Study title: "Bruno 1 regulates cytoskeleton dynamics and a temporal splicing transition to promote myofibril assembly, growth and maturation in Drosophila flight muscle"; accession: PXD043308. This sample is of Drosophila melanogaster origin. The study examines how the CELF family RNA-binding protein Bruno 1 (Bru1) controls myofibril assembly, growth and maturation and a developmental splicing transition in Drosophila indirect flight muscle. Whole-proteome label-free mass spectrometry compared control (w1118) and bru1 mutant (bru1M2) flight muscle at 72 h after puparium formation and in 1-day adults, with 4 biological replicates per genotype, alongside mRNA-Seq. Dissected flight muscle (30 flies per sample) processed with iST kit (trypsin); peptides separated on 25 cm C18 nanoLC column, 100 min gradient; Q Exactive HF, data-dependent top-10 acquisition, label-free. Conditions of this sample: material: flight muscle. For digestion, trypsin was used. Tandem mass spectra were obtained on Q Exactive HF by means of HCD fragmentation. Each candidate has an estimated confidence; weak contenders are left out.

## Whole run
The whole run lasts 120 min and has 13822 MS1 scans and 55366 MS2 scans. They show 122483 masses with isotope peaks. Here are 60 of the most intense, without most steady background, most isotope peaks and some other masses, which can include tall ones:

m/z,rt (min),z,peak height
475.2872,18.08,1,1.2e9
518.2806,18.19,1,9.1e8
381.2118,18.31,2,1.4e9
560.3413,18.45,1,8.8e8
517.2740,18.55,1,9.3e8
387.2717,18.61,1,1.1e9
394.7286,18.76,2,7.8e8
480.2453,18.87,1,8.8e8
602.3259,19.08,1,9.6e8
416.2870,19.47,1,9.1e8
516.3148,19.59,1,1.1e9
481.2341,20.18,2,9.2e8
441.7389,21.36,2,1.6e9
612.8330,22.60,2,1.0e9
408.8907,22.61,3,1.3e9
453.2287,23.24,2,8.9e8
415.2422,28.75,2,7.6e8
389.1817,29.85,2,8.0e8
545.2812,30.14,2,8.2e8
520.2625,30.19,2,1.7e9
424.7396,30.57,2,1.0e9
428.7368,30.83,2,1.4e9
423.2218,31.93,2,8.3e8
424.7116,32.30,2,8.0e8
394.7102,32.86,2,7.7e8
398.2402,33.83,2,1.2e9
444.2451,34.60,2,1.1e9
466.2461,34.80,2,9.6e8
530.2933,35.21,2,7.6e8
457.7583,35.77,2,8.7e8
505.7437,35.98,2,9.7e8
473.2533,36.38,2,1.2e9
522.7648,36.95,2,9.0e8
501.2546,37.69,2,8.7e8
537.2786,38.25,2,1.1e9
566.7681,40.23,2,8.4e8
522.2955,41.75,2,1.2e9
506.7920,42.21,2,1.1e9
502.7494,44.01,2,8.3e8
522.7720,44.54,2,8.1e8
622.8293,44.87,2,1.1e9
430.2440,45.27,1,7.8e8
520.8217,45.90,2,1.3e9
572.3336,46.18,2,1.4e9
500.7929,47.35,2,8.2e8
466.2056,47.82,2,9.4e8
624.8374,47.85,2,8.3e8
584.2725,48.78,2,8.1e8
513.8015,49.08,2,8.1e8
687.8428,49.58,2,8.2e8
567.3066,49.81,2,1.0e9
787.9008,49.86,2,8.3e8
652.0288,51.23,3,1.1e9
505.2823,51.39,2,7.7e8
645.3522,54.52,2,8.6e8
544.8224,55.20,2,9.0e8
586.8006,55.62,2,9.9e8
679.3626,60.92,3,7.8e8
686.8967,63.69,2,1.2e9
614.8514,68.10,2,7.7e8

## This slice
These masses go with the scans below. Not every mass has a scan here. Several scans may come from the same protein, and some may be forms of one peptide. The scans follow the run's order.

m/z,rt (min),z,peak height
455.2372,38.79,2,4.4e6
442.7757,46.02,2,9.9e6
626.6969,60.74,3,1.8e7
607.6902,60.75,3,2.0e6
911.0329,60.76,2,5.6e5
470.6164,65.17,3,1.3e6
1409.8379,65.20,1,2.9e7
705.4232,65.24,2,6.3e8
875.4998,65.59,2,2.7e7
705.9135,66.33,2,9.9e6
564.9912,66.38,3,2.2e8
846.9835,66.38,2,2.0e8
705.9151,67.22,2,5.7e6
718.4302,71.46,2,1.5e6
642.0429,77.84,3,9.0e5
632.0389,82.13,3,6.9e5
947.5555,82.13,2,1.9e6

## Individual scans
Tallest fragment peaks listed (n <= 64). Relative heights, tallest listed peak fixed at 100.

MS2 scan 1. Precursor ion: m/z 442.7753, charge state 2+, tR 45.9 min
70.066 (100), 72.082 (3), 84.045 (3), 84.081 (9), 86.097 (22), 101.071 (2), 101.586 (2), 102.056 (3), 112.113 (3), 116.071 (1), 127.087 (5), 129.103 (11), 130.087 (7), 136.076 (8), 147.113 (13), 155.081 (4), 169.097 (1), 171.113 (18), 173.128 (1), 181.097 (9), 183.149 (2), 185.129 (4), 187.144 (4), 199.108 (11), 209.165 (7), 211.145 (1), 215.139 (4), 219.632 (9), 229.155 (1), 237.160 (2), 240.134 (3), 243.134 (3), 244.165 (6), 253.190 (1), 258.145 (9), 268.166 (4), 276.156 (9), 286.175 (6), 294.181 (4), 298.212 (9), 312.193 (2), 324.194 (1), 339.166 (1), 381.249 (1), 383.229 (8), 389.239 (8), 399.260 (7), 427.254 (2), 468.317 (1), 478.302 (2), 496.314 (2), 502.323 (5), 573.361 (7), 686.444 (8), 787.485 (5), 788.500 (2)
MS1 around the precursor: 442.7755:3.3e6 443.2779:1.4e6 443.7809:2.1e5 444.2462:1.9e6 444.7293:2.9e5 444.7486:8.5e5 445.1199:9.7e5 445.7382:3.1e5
Peptide matches:
1. PTLALIEK (0.99)
From: Myosin light chain alkali (Mlc1, P06742)
Assignments: 70.066 imm P; 84.045 imm E-H2O; 84.081 imm K-NH3; 86.097 imm L/I; 102.056 imm E; 129.103 y1-H2O; 130.087 y1-NH3; 147.113 y1; 171.113 a2; 181.097 b2-H2O; 185.129 int LA; 187.144 int TL-CO; 199.108 b2; 215.139 int TL; 243.134 int IE; 258.145 y2-H2O; 268.166 int TLA-H2O; 276.156 y2; 286.175 int TLA; 294.181 b3-H2O; 298.212 int LAL; 312.193 b3; 383.229 b4; 389.239 y3; 399.260 int TLAL; 427.254 int ALIE; 468.317 a5; 478.302 b5-H2O; 496.314 b5; 502.323 y4; 573.361 y5; 686.444 y6; 787.485 y7

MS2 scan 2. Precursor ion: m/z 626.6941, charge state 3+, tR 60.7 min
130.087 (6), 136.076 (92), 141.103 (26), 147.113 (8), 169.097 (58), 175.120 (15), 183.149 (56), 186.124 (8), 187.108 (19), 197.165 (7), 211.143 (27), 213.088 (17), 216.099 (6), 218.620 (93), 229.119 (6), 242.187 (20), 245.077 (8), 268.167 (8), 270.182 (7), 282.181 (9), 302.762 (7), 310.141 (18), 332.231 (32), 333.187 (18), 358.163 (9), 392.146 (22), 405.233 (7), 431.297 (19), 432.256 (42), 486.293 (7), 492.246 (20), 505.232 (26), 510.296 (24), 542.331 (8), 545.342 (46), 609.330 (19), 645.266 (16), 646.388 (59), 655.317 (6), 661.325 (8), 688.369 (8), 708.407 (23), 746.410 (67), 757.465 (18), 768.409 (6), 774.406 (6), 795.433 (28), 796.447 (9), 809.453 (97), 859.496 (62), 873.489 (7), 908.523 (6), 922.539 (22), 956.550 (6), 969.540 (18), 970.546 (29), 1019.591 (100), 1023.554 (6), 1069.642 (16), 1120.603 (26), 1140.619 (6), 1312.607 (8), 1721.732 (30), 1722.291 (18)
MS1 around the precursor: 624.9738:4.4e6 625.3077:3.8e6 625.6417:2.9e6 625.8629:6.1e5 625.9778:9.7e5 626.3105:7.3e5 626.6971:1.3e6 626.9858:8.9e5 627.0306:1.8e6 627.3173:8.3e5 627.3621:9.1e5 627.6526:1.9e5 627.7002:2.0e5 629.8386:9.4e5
Peptide matches:
1. IKLDEFLPIYSQVK(cam)K (0.75)
2. IKLDEFLPIYSQVKK(cam) (0.15)
Too few site-determining ions to place the modification firmly.
From: Myosin light chain alkali (Mlc1, P06742)
Assignments (top candidate): 130.087 y1-NH3; 136.076 imm Y; 147.113 y1; 183.149 int LP-CO; 211.143 int LP; 216.099 int SQ; 229.119 int LD; 242.187 b2; 245.077 int DE; 332.231 y2; 358.163 int LDE; 392.146 int DEF; 405.233 y6 2+; 431.297 y3; 492.246 int IYSQ; 505.232 int LDEF; 510.296 y8 2+; 542.331 y4-NH3; 646.388 y5; 688.369 int PIYSQV; 746.410 b6; 809.453 y6; 859.496 b7; 922.539 y7; 956.550 b8; 1019.591 y8; 1069.642 b9

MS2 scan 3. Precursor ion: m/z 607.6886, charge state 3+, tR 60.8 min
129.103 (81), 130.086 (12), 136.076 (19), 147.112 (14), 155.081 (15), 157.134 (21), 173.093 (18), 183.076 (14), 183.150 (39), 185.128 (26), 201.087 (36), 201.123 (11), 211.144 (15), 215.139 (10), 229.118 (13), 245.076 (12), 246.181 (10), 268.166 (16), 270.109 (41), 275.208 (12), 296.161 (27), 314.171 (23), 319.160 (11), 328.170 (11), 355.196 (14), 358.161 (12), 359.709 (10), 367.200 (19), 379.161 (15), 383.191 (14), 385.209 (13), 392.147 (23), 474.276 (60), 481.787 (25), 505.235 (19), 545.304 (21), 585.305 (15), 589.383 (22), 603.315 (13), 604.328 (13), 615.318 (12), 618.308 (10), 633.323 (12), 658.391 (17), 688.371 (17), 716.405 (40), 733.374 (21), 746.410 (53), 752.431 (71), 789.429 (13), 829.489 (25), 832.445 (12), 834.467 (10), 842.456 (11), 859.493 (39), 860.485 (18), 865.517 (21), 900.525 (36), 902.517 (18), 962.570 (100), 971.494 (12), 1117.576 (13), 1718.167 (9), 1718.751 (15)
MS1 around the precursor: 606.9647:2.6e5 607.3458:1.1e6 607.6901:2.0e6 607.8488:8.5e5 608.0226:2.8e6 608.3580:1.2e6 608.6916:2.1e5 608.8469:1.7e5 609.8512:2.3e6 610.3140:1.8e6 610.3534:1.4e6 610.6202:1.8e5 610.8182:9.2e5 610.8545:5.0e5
Peptide matches:
1. IKLDEFLPIYSQVKK (0.90)
From: Myosin light chain alkali (Mlc1, P06742)
Assignments: 129.103 y1-H2O; 130.086 y1-NH3; 136.076 imm Y; 147.112 y1; 275.208 y2; 358.161 int LDE; 379.161 int YSQ; 392.147 int DEF; 481.787 y8 2+; 688.371 int PIYSQV; 746.410 b6; 752.431 y6; 859.493 b7; 865.517 y7; 962.570 y8
Looks chimeric with: ALELMLSVPSR (2+, m/z 608.34): 185.128 b2; 314.171 b3; 545.304 y5; 658.391 y6; 789.429 y7; 902.517 y8

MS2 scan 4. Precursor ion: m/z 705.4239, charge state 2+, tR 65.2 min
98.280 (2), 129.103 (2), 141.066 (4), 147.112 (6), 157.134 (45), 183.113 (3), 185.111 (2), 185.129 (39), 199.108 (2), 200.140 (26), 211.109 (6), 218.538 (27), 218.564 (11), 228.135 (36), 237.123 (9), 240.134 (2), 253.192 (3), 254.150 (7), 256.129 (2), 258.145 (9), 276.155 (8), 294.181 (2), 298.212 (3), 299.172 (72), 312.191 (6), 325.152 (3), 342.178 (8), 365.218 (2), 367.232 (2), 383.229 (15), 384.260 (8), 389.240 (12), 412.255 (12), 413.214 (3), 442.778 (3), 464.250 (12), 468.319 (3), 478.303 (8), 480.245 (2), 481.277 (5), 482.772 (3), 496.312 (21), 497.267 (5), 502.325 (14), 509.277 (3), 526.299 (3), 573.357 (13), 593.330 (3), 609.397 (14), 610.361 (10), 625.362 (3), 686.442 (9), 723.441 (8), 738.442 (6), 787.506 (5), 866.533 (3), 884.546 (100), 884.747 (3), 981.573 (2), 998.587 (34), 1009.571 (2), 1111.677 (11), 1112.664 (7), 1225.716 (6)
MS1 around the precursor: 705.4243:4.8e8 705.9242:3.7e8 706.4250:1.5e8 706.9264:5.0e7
Compared with scan 1, the neutral mass is about 525.30 Da heavier. Recurring here: that scan's y1, y2, y3, y4, y5 and y6.
Peptide matches:
1. ALNLNPTLALIEK (0.99)
From: Myosin light chain alkali (Mlc1, P06742)
Assignments: 129.103 y1-H2O; 147.112 y1; 157.134 a2; 185.129 b2; 199.108 int PT; 200.140 int LN-CO; 228.135 int LN; 258.145 y2-H2O; 276.155 y2; 294.181 int PTL-H2O; 298.212 int LAL; 299.172 b3; 312.191 int PTL; 342.178 int NLN; 383.229 int PTLA; 384.260 a4; 389.240 y3; 412.255 b4; 442.778 y8 2+; 496.312 int PTLAL; 502.325 y4; 509.277 b5-NH3; 526.299 b5; 573.357 y5; 609.397 int PTLALI; 686.442 y6; 866.533 y8-H2O; 884.546 y8; 998.587 y9; 1111.677 y10; 1225.716 y11

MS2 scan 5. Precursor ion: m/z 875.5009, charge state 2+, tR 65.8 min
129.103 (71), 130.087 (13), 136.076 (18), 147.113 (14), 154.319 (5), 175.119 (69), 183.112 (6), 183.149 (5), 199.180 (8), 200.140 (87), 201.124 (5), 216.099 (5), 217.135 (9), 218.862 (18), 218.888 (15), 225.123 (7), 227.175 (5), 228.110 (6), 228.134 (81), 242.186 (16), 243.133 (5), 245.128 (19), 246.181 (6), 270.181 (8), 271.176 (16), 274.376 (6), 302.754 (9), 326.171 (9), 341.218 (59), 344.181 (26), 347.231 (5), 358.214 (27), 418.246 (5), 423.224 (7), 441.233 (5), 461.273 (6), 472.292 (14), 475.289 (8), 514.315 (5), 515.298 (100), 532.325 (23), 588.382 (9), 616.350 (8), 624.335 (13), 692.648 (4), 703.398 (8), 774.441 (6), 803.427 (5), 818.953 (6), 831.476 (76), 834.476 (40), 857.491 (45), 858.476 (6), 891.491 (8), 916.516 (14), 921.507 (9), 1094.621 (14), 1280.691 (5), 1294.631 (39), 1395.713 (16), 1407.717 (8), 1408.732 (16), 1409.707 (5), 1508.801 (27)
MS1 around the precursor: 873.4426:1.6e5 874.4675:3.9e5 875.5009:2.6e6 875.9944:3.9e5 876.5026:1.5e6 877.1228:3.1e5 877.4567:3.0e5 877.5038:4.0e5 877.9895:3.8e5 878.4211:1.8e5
Peptide matches:
1. IKLDE(cam)FLPIYSQVK (0.40)
2. other (0.60)
From: Myosin light chain alkali (Mlc1, P06742), if the peptide is right
Assignments: 129.103 y1-H2O; 130.087 y1-NH3; 136.076 imm Y; 147.113 y1; 242.186 b2; 246.181 y2; 461.273 y4; 624.335 y5; 803.427 b6; 818.953 y13 2+; 834.476 y7; 916.516 b7; 1094.621 y9; 1280.691 y10; 1395.713 y11; 1508.801 y12

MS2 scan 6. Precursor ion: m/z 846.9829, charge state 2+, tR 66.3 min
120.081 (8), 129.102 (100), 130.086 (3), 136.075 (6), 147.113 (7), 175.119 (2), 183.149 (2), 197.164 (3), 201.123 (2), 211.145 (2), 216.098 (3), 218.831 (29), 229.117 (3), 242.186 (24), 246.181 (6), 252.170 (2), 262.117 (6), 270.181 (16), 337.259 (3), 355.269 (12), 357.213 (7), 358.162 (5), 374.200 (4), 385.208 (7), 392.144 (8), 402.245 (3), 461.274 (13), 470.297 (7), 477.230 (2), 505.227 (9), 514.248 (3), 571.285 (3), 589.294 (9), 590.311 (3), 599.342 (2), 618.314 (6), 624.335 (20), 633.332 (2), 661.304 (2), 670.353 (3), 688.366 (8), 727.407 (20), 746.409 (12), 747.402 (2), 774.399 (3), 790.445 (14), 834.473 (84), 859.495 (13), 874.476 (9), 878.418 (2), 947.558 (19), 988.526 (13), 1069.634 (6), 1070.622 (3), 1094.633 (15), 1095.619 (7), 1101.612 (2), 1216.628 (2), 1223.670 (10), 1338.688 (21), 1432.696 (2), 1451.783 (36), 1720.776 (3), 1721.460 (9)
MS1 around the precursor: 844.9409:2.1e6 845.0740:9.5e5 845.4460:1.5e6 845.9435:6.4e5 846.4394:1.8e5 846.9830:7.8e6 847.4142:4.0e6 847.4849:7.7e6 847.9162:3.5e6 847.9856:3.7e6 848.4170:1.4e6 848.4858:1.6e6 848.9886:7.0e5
Relative to scan 3, the neutral mass is about 128.09 Da lighter. Recurring here: that scan's b6, b7 and y1. Moved by the same mass: that scan's y6 to 624.335 (y5 here), y8 to 834.473 (y7 here).
Peptide matches:
1. IKLDEFLPIYSQVK (0.99)
From: Myosin light chain alkali (Mlc1, P06742)
Assignments: 120.081 imm F; 129.102 y1-H2O; 130.086 y1-NH3; 136.075 imm Y; 147.113 y1; 183.149 int LP-CO; 201.123 int LD-CO; 211.145 int LP; 216.098 int SQ; 229.117 int LD; 242.186 b2; 246.181 y2; 337.259 b3-H2O; 355.269 b3; 357.213 y3-NH3; 358.162 int LDE; 392.144 int DEF; 461.274 y4; 470.297 b4; 505.227 int LDEF; 599.342 b5; 624.335 y5; 688.366 int PIYSQV; 746.409 b6; 790.445 y13 2+; 834.473 y7; 859.495 b7; 947.558 y8; 1069.634 b9; 1094.633 y9; 1223.670 y10; 1338.688 y11; 1451.783 y12
Looks chimeric with: FNTDDINFPIDNLR (2+, m/z 847.42): 175.119 y1; 262.117 b2; 402.245 y3; 727.407 y6; 874.476 y7; 988.526 y8; 1101.612 y9; 1216.628 y10

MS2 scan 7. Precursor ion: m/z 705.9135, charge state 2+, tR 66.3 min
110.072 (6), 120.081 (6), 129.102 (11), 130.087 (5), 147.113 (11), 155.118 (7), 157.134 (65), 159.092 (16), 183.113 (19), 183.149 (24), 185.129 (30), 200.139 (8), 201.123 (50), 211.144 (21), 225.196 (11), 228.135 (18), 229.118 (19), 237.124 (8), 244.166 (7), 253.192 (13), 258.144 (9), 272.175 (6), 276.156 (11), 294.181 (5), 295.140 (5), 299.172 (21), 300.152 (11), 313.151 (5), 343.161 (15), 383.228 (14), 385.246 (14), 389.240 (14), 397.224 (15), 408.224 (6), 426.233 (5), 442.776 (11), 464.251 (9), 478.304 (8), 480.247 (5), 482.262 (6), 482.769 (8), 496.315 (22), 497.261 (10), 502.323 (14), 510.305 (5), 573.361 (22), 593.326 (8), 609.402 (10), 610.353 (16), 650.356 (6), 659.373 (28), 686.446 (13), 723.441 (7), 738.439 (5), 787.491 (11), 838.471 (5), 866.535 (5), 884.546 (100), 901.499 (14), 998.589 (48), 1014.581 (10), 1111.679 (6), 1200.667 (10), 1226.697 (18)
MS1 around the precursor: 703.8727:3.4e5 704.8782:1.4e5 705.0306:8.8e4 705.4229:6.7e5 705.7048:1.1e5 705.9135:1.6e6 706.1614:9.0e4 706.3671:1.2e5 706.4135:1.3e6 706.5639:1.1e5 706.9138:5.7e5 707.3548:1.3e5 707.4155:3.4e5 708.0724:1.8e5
Relative to scan 4, this peptide measures about 0.98 Da heavier. Recurring here: that scan's y3, y4, y5, y6, y8, y8 2+, y9 and y10. Moved by the same mass: that scan's b3 to 300.152, y11 to 1226.697.
Peptide matches:
1. ALN(deam)LNPTLALIEK (0.95)
From: Myosin light chain alkali (Mlc1, P06742)
Assignments: 129.102 y1-H2O; 130.087 y1-NH3; 147.113 y1; 157.134 a2; 185.129 b2; 200.139 int LN-CO; 201.123 int LN(deam)-CO; 228.135 int LN; 229.118 int LN(deam); 258.144 y2-H2O; 276.156 y2; 295.140 int NPT-H2O; 300.152 b3; 313.151 int NPT; 343.161 int N(deam)LN; 383.228 int PTLA; 385.246 y7-H2O 2+; 389.240 y3; 426.233 int LNPT; 442.776 y8 2+; 496.315 int PTLAL; 502.323 y4; 573.361 y5; 609.402 int PTLALI; 686.446 y6; 787.491 y7; 838.471 b8; 866.535 y8-H2O; 884.546 y8; 998.589 y9; 1111.679 y10; 1226.697 y11

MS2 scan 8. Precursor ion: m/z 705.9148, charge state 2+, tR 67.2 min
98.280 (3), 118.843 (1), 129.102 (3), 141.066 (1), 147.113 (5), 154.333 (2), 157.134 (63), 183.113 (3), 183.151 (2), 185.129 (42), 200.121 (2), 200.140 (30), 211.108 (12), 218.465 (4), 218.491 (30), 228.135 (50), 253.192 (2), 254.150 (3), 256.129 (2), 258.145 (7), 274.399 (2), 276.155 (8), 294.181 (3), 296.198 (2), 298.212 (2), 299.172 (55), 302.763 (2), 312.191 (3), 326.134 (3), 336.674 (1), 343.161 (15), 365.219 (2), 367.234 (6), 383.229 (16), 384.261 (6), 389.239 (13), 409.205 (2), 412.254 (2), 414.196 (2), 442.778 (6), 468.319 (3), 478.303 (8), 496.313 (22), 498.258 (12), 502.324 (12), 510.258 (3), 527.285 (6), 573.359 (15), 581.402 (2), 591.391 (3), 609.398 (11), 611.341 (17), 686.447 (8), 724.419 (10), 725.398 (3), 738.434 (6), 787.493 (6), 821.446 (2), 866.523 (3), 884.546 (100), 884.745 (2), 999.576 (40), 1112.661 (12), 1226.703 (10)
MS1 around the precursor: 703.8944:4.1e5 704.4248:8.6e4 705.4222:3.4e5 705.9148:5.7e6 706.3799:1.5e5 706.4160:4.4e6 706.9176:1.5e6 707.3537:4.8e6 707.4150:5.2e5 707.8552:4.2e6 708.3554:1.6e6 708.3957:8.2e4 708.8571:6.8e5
Same precursor as scan 7. A modification may sit on another residue here, which would move the fragments between the two sites. Shared peaks include scan 7's y3, y4, y5, y6, y7, y8, y8 2+ and y11.
Peptide matches:
1. ALNLN(deam)PTLALIEK (0.99)
From: Myosin light chain alkali (Mlc1, P06742)
Assignments: 129.102 y1-H2O; 147.113 y1; 157.134 a2; 185.129 b2; 200.140 int LN-CO; 228.135 int LN; 258.145 y2-H2O; 276.155 y2; 294.181 int PTL-H2O; 298.212 int LAL; 299.172 b3; 312.191 int PTL; 343.161 int NLN(deam); 383.229 int PTLA; 384.261 a4; 389.239 y3; 412.254 b4; 442.778 y8 2+; 496.313 int PTLAL; 502.324 y4; 510.258 b5-NH3; 527.285 b5; 573.359 y5; 609.398 int PTLALI; 686.447 y6; 787.493 y7; 821.446 b8-NH3; 884.546 y8; 999.576 y9; 1112.661 y10; 1226.703 y11

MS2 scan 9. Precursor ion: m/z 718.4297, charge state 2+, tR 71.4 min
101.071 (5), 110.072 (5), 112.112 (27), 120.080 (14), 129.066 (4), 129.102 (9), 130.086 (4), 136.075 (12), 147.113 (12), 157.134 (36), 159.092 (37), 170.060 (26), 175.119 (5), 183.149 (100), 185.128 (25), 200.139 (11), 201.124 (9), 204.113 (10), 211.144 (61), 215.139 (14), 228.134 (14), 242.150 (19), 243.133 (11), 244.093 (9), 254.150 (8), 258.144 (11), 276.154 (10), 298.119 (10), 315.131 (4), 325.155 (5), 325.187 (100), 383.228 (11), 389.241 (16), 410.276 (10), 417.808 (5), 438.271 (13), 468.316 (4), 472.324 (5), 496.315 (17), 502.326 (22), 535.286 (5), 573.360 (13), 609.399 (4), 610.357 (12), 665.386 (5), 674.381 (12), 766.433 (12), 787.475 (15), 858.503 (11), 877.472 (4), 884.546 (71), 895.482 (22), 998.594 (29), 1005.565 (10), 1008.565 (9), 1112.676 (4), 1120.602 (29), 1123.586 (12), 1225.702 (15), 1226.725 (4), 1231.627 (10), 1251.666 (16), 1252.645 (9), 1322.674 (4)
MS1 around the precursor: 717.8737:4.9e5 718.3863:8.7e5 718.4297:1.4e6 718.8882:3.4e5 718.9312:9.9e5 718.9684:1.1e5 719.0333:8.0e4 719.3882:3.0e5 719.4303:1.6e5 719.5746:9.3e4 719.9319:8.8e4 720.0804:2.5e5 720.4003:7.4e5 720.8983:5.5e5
Compared with scan 4, this peptide measures about 26.01 Da heavier. Recurring here: scan 4's y1, y2, y3, y4, y5, y8, y9 and y11. Moved by the same mass: that scan's b2 to 211.144, b3 to 325.187, b4 to 438.271.
Peptide matches:
1. (+26)-ALNLNPTLALIEK (0.80)
2. other (0.20)
From: Myosin light chain alkali (Mlc1, P06742), if the peptide is right
Assignments: 129.102 y1-H2O; 130.086 y1-NH3; 147.113 y1; 157.134 int LA-CO; 183.149 a2; 185.128 int LA; 200.139 int LN-CO; 211.144 b2; 215.139 int TL; 228.134 int LN; 243.133 int IE; 258.144 y2-H2O; 276.154 y2; 325.187 b3; 383.228 int PTLA; 389.241 y3; 410.276 a4; 438.271 b4; 496.315 int PTLAL; 502.326 y4; 535.286 b5-NH3; 573.360 y5; 609.399 int PTLALI; 884.546 y8; 998.594 y9; 1225.702 y11

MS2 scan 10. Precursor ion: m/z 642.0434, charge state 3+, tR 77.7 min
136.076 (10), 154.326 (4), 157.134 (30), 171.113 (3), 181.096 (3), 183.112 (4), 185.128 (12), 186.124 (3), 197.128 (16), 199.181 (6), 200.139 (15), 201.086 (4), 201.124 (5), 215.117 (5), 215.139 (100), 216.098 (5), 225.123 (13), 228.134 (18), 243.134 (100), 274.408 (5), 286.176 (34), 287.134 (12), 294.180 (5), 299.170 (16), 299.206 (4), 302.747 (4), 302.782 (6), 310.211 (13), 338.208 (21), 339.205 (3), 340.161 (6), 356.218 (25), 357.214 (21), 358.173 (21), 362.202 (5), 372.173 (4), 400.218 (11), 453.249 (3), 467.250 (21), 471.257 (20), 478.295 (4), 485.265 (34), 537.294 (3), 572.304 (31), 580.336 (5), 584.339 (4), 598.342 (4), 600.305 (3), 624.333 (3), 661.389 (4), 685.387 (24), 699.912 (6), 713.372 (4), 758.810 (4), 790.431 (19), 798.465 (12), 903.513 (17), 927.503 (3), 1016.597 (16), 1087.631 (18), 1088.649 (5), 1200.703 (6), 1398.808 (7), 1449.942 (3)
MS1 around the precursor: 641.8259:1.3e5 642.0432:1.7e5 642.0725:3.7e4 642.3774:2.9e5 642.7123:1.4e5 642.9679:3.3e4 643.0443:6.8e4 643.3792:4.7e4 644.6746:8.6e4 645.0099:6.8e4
Against scan 4, the neutral mass is about 514.28 Da heavier. Recurring here: scan 4's b2 and b3. Shifted by that mass: that scan's y1 to 661.389 (y6 here), y2 to 790.431 (y7 here), y3 to 903.513 (y8 here), y4 to 1016.597 (y9 here), y5 to 1087.631 (y10 here).
Peptide matches:
1. ALNLNPTLALIEK(cm)LGGTK (0.75)
2. other (0.25)
From: Myosin light chain alkali (Mlc1, P06742), if the peptide is right
Assignments: 157.134 a2; 185.128 b2; 299.170 b3; 362.202 y4; 661.389 y6; 699.912 y13 2+; 790.431 y7; 903.513 y8; 1016.597 y9; 1087.631 y10; 1200.703 y11; 1398.808 y13

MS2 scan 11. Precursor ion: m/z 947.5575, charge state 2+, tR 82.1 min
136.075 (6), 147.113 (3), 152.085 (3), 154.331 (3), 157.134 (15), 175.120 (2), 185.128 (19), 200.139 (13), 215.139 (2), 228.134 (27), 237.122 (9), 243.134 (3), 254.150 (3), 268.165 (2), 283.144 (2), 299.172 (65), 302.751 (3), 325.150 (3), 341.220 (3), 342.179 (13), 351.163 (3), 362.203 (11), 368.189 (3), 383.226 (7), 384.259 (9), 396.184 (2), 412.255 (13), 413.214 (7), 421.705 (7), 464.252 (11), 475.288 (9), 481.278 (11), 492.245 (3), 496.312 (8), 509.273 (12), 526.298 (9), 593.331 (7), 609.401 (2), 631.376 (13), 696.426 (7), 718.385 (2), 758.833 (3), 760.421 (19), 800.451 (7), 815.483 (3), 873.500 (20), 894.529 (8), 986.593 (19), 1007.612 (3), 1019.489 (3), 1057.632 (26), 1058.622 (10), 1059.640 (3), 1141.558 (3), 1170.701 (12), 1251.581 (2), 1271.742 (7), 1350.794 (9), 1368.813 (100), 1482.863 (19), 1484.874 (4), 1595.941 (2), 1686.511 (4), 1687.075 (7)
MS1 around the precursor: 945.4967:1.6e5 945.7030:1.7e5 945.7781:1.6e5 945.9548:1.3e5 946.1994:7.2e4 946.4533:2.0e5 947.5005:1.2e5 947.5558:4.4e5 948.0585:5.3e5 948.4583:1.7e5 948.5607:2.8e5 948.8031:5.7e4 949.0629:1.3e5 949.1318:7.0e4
Relative to scan 4, this peptide measures about 484.27 Da heavier. Recurring here: that scan's b2, b3, b4, b5 and y1. Moved by the same mass: scan 4's y2 to 760.421 (y7 here), y3 to 873.500 (y8 here), y4 to 986.593 (y9 here), y5 to 1057.632 (y10 here), y6 to 1170.701 (y11 here).
Peptide matches:
1. ALNLNPTLALIEK(fo)LGGTK (0.90)
From: Myosin light chain alkali (Mlc1, P06742)
Assignments: 147.113 y1; 157.134 a2; 185.128 b2; 200.139 int LN-CO; 215.139 int TL; 228.134 int LN; 243.134 int IE; 299.172 b3; 341.220 int LNL; 342.179 int NLN; 362.203 y4; 383.226 int PTLA; 384.259 a4; 412.255 b4; 475.288 y5; 496.312 int PTLAL; 509.273 b5-NH3; 526.298 b5; 609.401 int PTLALI; 631.376 y6; 760.421 y7; 873.500 y8; 986.593 y9; 1057.632 y10; 1170.701 y11; 1271.742 y12; 1350.794 y13-H2O; 1368.813 y13; 1482.863 y14; 1595.941 y15

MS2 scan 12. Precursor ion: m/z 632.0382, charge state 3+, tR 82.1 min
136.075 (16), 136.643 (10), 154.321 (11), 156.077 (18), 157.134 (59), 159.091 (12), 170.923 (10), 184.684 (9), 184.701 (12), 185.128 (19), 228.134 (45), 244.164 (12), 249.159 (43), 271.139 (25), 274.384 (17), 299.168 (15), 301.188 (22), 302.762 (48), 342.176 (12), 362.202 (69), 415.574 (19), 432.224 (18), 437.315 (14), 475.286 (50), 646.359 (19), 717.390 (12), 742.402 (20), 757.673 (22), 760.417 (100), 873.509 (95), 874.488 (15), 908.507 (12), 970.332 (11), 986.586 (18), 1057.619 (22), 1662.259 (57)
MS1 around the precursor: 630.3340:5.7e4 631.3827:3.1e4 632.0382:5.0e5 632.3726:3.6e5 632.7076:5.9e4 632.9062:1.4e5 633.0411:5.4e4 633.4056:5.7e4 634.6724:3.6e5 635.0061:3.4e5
The same neutral mass as scan 11, in a different charge state and at about the same time. Recurring here: scan 11's b2, b3, y4, y5, y7, y8, y9 and y10.
Peptide matches:
1. ALNLNPTLALIEK(fo)LGGTK (0.90)
From: Myosin light chain alkali (Mlc1, P06742)
Assignments: 157.134 a2; 185.128 b2; 228.134 int LN; 299.168 b3; 342.176 int NLN; 362.202 y4; 475.286 y5; 742.402 y7-H2O; 760.417 y7; 873.509 y8; 874.488 b17 2+; 908.507 b9; 986.586 y9; 1057.619 y10

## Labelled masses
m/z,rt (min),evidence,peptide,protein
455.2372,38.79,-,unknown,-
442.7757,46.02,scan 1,PTLALIEK,Mlc1
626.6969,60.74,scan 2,IKLDEFLPIYSQVK(cam)K (site uncertain),Mlc1
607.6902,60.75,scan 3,IKLDEFLPIYSQVKK,Mlc1
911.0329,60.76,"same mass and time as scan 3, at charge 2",IKLDEFLPIYSQVKK,Mlc1
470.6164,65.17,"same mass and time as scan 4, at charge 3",ALNLNPTLALIEK,Mlc1
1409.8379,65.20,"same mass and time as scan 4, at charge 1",ALNLNPTLALIEK,Mlc1
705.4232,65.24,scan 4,ALNLNPTLALIEK,Mlc1
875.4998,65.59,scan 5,IKLDE(cam)FLPIYSQVK (only a guess),"Mlc1, if the peptide is right"
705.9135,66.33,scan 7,ALN(deam)LNPTLALIEK,Mlc1
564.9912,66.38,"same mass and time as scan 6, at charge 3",IKLDEFLPIYSQVK,Mlc1
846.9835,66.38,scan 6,IKLDEFLPIYSQVK,Mlc1
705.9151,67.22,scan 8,ALNLN(deam)PTLALIEK,Mlc1
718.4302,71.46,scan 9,(+26)-ALNLNPTLALIEK (uncertain),"Mlc1, if the peptide is right"
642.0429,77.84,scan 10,ALNLNPTLALIEK(cm)LGGTK (uncertain),"Mlc1, if the peptide is right"
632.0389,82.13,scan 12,ALNLNPTLALIEK(fo)LGGTK,Mlc1
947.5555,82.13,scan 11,ALNLNPTLALIEK(fo)LGGTK,Mlc1

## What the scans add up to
- Scans 1, 2, 3, 4, 6, 7, 8, 11 and 12: 5 peptides of Myosin light chain alkali (Mlc1, P06742). These scans cover residues 37-54 and 61-75 of its 155 residues. Scans 5, 9 and 10 may belong here too.